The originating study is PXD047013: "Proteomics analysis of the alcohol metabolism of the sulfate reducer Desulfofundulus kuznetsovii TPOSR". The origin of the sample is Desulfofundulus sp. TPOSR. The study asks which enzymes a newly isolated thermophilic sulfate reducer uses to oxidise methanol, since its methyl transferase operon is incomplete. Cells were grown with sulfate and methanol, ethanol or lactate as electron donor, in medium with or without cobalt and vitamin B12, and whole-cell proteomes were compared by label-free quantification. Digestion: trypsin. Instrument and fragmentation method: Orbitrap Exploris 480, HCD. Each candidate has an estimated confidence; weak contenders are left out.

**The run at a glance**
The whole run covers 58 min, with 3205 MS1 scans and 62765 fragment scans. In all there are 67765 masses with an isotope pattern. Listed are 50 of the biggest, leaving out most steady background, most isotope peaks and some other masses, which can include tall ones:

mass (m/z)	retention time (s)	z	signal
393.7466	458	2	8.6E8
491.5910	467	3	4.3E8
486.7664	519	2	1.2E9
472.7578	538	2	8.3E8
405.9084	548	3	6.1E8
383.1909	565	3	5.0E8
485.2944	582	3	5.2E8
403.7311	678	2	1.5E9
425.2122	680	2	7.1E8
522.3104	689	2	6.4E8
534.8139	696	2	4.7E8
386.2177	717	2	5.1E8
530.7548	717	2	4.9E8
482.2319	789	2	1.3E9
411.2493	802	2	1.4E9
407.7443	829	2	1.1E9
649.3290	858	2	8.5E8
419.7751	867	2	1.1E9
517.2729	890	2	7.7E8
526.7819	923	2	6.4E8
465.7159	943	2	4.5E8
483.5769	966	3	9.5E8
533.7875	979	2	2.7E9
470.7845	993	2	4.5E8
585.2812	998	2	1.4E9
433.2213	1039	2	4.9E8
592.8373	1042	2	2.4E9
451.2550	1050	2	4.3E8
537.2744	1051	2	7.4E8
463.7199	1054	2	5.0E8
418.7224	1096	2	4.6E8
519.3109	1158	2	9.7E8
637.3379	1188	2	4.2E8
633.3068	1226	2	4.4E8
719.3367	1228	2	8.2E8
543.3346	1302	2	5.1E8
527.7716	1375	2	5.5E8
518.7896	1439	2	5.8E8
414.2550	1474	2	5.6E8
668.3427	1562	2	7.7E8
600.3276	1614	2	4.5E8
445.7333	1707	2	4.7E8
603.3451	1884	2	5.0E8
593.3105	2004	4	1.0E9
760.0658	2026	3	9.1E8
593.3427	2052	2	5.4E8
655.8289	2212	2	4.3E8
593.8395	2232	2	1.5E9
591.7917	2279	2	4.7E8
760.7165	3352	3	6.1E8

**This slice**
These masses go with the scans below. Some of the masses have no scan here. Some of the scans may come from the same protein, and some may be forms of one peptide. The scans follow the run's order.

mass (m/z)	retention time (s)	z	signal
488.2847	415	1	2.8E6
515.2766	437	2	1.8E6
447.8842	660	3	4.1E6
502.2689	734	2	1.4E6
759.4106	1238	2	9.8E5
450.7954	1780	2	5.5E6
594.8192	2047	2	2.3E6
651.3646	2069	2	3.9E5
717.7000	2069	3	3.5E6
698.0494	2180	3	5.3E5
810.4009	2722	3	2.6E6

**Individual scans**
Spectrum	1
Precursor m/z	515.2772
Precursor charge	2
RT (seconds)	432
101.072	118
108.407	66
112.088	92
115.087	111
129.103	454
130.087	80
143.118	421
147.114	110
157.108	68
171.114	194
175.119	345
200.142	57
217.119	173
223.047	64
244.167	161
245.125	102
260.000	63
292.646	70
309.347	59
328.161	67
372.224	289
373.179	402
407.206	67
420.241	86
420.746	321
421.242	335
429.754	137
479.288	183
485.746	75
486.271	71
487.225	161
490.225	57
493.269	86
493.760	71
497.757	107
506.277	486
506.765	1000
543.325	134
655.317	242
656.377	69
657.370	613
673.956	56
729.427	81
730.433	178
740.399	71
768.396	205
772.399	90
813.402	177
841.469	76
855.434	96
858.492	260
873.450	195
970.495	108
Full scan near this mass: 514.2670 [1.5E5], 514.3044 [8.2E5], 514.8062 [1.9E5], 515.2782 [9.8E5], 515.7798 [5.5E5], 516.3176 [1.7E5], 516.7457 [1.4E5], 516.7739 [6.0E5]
Possible identities:
#1 RTDNPAISR, probability 0.99
Ions assigned: y1 175.12, y5 543.33, y6 657.37, y7 772.40, y8 873.45, b3 373.18, b4 487.23, b5^2 292.65, b6 655.32, b6^2 328.16, b7 768.40, b8 855.43, y1-H2O 157.11, y2-NH3 245.13, parent-H2O^2 506.28, parent-NH3^2 506.77, imm(R-NH3) 112.09

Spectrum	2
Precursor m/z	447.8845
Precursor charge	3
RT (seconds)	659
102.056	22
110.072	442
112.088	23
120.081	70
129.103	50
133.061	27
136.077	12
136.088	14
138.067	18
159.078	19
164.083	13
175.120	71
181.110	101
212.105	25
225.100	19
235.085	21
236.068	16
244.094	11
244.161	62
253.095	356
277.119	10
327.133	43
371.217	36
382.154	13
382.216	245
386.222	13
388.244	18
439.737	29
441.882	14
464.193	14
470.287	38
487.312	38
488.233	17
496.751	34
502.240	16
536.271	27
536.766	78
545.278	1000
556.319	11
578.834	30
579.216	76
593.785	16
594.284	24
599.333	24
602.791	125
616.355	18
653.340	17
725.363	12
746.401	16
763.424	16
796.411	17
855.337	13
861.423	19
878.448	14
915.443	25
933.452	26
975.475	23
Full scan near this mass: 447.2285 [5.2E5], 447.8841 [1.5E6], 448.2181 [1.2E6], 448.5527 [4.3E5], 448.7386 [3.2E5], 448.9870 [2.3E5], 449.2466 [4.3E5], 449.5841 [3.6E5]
Possible identities:
#1 HDPNDFEVGRR, probability 0.99
Ions assigned: y1 175.12, y3 388.24, y4 487.31, y4^2 244.16, y5 616.36, y6 763.42, y6^2 382.22, y7 878.45, y8^2 496.75, y9^2 545.28, y10^2 602.79, b2 253.10, b4 464.19, b5 579.22, b7 855.34, y3-NH3 371.22, y4-NH3 470.29, y5-NH3 599.33, y6-NH3 746.40, y7-NH3 861.42, y8-NH3 975.48, y8-NH3^2 488.23, y9-H2O^2 536.27, y9-NH3^2 536.77, y10-H2O^2 593.79, y10-NH3^2 594.28, b2-H2O 235.09, a2 225.10, parent-H2O^3 441.88, internal-PN 212.11, internal-FE 277.12, internal-DPN 327.13, imm(E) 102.06, imm(H) 110.07, imm(R-NH3) 112.09, imm(F) 120.08

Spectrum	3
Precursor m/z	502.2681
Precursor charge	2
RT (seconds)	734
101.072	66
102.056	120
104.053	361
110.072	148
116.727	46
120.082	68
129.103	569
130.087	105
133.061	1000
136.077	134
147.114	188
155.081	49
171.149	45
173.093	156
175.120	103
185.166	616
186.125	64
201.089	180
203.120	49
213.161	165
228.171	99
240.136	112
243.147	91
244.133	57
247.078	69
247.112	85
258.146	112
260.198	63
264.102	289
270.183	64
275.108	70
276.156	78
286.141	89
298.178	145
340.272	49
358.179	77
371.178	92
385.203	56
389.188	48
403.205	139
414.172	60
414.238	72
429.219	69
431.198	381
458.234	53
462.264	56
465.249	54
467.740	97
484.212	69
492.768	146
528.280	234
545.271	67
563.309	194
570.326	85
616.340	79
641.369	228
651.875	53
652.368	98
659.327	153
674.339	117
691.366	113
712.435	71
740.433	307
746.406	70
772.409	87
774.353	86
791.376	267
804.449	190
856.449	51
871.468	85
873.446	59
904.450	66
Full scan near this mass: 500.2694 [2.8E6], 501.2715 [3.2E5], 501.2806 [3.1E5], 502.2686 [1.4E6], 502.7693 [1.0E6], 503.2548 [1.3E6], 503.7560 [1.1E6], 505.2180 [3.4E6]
Possible identities:
#1 VINKDAVMN, probability 0.99
Ions assigned: y1 133.06, y2 264.10, y7 791.38, y8 904.45, b2 213.16, b5 570.33, b6 641.37, b7 740.43, b8 871.47, y2-NH3 247.08, y6-H2O 659.33, y7-NH3 774.35, a2 185.17, a7 712.44, internal-DAV 286.14, internal-KDAV 414.24, imm(M) 104.05

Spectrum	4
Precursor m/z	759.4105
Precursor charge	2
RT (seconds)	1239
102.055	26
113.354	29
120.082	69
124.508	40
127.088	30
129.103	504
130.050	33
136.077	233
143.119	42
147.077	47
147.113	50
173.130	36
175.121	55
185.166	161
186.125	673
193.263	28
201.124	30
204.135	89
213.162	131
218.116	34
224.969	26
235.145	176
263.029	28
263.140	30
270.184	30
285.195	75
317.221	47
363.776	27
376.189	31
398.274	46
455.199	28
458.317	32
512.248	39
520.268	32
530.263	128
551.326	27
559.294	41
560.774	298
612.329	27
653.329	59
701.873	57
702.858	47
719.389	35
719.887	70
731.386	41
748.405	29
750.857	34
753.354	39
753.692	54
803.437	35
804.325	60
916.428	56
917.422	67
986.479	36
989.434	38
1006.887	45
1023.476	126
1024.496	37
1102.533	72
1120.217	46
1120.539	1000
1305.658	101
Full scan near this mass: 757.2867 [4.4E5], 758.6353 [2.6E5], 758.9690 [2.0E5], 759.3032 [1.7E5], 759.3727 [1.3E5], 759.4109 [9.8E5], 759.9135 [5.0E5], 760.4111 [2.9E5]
Possible identities:
#1 IVGKPPMEDAYLGK, probability 0.99
Ions assigned: y1 147.11, y2 204.14, y3 317.22, y5 551.33, y9 1023.48, y9^2 512.25, y10 1120.54, y10^2 560.77, y12 1305.66, y12^2 653.33, y13^2 702.86, b2 213.16, b3 270.18, b4 398.27, y1-H2O 129.10, y2-H2O 186.13, y8-NH3^2 455.20, y10-H2O 1102.53, a2 185.17, internal-VGK 285.20, imm(E) 102.06, imm(Y) 136.08

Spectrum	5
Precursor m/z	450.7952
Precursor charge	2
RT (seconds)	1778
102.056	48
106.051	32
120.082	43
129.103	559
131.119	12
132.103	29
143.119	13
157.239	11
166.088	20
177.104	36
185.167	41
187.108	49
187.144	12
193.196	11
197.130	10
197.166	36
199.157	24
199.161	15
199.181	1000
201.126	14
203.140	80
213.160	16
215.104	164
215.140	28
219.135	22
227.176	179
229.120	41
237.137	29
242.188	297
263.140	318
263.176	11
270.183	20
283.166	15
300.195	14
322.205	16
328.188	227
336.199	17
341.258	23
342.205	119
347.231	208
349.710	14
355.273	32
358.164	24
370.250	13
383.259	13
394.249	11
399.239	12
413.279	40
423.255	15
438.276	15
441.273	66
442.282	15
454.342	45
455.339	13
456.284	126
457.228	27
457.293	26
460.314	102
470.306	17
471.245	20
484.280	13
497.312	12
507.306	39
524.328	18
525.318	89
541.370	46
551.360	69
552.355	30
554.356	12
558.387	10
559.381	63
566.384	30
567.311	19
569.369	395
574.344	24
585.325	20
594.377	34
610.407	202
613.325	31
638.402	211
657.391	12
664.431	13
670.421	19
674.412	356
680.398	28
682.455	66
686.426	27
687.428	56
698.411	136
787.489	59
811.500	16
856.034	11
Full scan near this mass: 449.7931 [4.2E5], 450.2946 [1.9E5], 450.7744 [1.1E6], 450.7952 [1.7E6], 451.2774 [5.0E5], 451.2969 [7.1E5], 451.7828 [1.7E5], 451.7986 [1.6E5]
Possible identities:
#1 LIDVIKIS, probability 0.95
Ions assigned: y1 106.05, y2 219.14, y3 347.23, y4 460.31, y5 559.38, y6 674.41, y7 787.49, y7^2 394.25, b2 227.18, b3 342.21, b4 441.27, b5 554.36, b6 682.46, y2-H2O 201.13, y5-H2O 541.37, y6-NH3 657.39, b4-H2O 423.26, b6-H2O 664.43, a2 199.18, a4 413.28, parent-NH3^2 442.28, internal-IDV 328.19, internal-VIK 341.26, internal-IKI 355.27, internal-VIKI 454.34, internal-DVIK 456.28

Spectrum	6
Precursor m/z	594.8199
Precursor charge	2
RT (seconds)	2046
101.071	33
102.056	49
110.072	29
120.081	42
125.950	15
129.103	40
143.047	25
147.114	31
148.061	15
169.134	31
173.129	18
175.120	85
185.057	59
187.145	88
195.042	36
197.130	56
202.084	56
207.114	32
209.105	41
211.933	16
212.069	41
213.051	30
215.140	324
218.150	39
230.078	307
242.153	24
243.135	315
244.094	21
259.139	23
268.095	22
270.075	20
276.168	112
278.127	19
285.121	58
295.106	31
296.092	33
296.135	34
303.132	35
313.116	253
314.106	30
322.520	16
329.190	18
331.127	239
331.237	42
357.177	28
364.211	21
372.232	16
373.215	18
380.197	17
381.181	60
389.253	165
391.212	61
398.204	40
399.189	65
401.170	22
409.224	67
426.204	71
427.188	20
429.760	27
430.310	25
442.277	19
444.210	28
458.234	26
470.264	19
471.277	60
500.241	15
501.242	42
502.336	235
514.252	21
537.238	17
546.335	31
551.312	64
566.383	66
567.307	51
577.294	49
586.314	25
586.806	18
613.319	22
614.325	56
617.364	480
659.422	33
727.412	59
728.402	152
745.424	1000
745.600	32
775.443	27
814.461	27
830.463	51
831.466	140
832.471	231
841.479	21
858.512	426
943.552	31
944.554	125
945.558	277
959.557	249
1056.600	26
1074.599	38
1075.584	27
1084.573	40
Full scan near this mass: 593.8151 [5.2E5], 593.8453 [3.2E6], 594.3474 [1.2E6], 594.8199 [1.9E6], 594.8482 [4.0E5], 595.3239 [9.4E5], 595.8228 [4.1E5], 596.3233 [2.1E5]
Possible identities:
#1 DNTLQDILTR, probability 0.99
Ions assigned: y1 175.12, y2 276.17, y3 389.25, y4 502.34, y5 617.36, y6 745.42, y6^2 373.22, y7 858.51, y7^2 429.76, y8 959.56, b2 230.08, b3 331.13, b4 444.21, y2-NH3 259.14, y6-H2O 727.41, y6-NH3 728.40, y6-H2O^2 364.21, y7-NH3 841.48, y8-H2O^2 471.28, b2-H2O 212.07, b2-NH3 213.05, b3-H2O 313.12, b4-H2O 426.20, b4-NH3 427.19, a2 202.08, a3 303.13, internal-TL-CO 187.15, internal-TL-H2O 197.13, internal-TL 215.14, internal-LQ 242.15, internal-QD 244.09, internal-LQD 357.18, internal-LQDI 470.26, imm(Q) 101.07

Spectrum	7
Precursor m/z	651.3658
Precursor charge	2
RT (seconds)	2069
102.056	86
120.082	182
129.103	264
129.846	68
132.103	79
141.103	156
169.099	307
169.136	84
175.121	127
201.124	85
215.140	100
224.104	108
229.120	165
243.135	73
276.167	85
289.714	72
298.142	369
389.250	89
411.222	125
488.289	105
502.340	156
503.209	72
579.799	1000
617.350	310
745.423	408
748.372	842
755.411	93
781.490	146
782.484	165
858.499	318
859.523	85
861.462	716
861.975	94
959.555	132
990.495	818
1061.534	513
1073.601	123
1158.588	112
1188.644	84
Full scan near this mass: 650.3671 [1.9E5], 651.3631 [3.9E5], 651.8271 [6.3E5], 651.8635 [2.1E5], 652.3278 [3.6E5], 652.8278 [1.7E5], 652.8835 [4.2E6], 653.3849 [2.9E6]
Compared with scan 6, the neutral mass is about 113.09 Da heavier. Recurring here: that scan's y1, y2, y3, y4, y5, y6, y7 and y8.
Possible identities:
#1 LDNTLQDILTR, probability 0.90
Ions assigned: y1 175.12, y2 276.17, y3 389.25, y4 502.34, y5 617.35, y6 745.42, y7 858.50, y8 959.56, y9 1073.60, y10 1188.64, b2 229.12, a2 201.12

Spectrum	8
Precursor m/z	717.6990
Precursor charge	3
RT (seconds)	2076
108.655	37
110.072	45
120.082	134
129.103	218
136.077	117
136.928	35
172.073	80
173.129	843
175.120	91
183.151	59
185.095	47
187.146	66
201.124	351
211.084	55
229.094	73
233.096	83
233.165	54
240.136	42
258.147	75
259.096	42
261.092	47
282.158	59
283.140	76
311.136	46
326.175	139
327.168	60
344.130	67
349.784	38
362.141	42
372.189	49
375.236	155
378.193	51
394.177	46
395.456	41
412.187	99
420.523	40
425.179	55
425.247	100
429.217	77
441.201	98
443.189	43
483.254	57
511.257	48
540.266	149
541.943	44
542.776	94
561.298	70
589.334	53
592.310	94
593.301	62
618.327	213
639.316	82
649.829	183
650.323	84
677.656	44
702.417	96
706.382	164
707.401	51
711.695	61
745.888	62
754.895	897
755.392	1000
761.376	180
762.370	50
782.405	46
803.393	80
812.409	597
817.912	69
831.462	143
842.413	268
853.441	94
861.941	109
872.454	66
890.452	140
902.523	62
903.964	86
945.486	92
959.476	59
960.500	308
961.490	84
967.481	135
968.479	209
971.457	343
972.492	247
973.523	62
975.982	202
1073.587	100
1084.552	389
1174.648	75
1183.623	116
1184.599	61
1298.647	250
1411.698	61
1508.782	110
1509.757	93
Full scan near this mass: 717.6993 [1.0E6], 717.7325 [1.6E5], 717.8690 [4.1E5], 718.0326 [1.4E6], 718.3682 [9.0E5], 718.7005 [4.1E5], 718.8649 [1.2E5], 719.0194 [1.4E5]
Possible identities:
#1 SLGNGVDPIDVIESHGADSLR, probability 0.99
Ions assigned: y1 175.12, y3 375.24, y5 561.30, y6 618.33, y7 755.39, y7^2 378.19, y8 842.41, y9 971.46, y10 1084.55, y10^2 542.78, y11 1183.62, y11^2 592.31, y12 1298.65, y12^2 649.83, y13 1411.70, y14 1508.78, y14^2 754.90, y15^2 812.41, y16^2 861.94, y17^2 890.45, y19^2 975.98, b2 201.12, b3 258.15, b4 372.19, b5 429.22, b9 853.44, b10 968.48, y14-H2O^2 745.89, y15-H2O^2 803.39, y19-NH3^2 967.48, b3-H2O 240.14, b5-NH3 412.19, b6-NH3 511.26, a2 173.13, parent-H2O^3 711.70, internal-GN 172.07, internal-GNG 229.09, internal-DPI 326.18, internal-DPID 441.20, imm(H) 110.07

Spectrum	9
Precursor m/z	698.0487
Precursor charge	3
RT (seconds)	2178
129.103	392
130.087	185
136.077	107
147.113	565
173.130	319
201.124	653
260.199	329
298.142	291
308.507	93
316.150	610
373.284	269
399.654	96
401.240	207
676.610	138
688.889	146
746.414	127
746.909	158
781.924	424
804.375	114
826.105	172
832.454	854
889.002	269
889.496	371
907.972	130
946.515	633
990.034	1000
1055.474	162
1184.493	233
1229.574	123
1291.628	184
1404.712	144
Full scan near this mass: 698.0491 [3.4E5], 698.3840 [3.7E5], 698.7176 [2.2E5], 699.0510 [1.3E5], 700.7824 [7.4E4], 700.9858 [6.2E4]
Possible identities:
#1 ISDITADEYVDRELVLIK, probability 0.99
Ions assigned: y1 147.11, y2 260.20, y3 373.28, y11^2 688.89, y12^2 746.41, y13^2 781.92, y14^2 832.45, y15^2 889.00, y16^2 946.52, y17^2 990.03, b2 201.12, b3 316.15, y1-H2O 129.10, y1-NH3 130.09, b3-H2O 298.14, b16-H2O^2 907.97, a2 173.13, imm(Y) 136.08, y15^2 M+1 889.50

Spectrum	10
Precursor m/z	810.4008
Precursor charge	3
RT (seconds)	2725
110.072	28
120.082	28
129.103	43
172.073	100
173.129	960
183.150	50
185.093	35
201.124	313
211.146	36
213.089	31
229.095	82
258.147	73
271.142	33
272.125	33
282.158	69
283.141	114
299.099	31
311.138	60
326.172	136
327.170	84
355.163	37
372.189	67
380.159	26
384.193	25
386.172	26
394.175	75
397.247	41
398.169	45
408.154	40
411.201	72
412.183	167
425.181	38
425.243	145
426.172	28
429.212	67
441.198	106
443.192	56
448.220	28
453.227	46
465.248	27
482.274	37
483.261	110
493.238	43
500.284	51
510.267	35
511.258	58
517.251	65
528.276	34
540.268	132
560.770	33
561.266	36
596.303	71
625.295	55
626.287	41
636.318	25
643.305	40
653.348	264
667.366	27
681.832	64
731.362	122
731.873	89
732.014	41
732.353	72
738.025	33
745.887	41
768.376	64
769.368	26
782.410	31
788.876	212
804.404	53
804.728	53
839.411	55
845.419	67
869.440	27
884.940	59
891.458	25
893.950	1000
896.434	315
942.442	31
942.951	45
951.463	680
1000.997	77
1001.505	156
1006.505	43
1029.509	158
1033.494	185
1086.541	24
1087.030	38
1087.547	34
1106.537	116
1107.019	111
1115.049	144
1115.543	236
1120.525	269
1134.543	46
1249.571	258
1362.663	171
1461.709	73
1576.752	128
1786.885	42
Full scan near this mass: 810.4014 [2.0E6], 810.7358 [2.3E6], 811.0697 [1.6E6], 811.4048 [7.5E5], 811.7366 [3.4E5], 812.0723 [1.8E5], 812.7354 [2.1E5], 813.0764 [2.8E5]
Relative to scan 8, this peptide measures about 278.11 Da heavier. Shared peaks include that scan's b2, b3, b4 and b5. Shifted by that mass: that scan's y1 to 453.23 (y3 here), y3 to 653.35 (y5 here), y5 to 839.41 (y7 here), y6 to 896.43 (y8 here), y7 to 1033.49 (y9 here).
Possible identities:
#1 SLGNGVDPIDVIESHGADSLRFM, probability 0.99
Ions assigned: y3 453.23, y5 653.35, y6 768.38, y7 839.41, y8 896.43, y9 1033.49, y9^2 517.25, y10 1120.53, y10^2 560.77, y11 1249.57, y11^2 625.30, y12 1362.66, y12^2 681.83, y13 1461.71, y13^2 731.36, y14 1576.75, y14^2 788.88, y15^2 845.42, y16 1786.89, y16^2 893.95, y17^2 951.46, y18^2 1001.00, y19^2 1029.51, y20^2 1086.54, y21^2 1115.05, b2 201.12, b3 258.15, b4 372.19, b5 429.21, b6 528.28, b7 643.31, y5-NH3 636.32, y16-H2O^2 884.94, y17-NH3^2 942.95, y21-NH3^2 1106.54, b4-NH3 355.16, b5-H2O 411.20, b5-NH3 412.18, b6-H2O 510.27, b6-NH3 511.26, b7-NH3 626.29, a2 173.13, a6 500.28, parent-H2O^3 804.40, parent-NH3^3 804.73, internal-GN 172.07, internal-PI-CO 183.15, internal-DP-CO 185.09, internal-PI 211.15, internal-DP 213.09, internal-GNG 229.10, internal-NGV 271.14, internal-GVD 272.13, internal-DPI 326.17, internal-NGVD 386.17, internal-VDPI 425.24, internal-DPID 441.20, internal-PIDVIE 667.37, imm(H) 110.07, imm(F) 120.08, y10^2 M+1 561.27, y18^2 M+1 1001.51, y21^2 M+1 1115.54

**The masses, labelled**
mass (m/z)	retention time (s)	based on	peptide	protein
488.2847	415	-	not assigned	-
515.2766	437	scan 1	RTDNPAISR	Acetolactate synthase small subunit (A0A1M6E5A2)
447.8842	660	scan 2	HDPNDFEVGRR	valS
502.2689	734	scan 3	VINKDAVMN	valS
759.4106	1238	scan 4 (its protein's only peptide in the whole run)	IVGKPPMEDAYLGK	4-hydroxy-3-polyprenylbenzoate decarboxylase (A0A1M6J693) (rests on one peptide)
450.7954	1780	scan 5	LIDVIKIS	Acetolactate synthase small subunit (A0A1M6E5A2)
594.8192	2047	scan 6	DNTLQDILTR	valS
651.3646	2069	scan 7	LDNTLQDILTR	valS
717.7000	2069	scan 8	SLGNGVDPIDVIESHGADSLR	valS
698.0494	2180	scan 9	ISDITADEYVDRELVLIK	Acetolactate synthase small subunit (A0A1M6E5A2)
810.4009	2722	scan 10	SLGNGVDPIDVIESHGADSLRFM	valS

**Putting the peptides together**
- Scans 1, 5 and 9: 3 peptides of Acetolactate synthase small subunit (SAMN02745219_01103, A0A1M6E5A2, Desulfofundulus thermosubterraneus). These scans cover residues 37-45 and 67-90 of its 172 residues.
- Scans 2, 3, 6, 7, 8 and 10: 6 peptides of Valine--tRNA ligase (valS, A0A1M6FKP0, Desulfofundulus thermosubterraneus). These scans cover residues 58-68, 279-289, 297-305 and 529-551 of its 881 residues.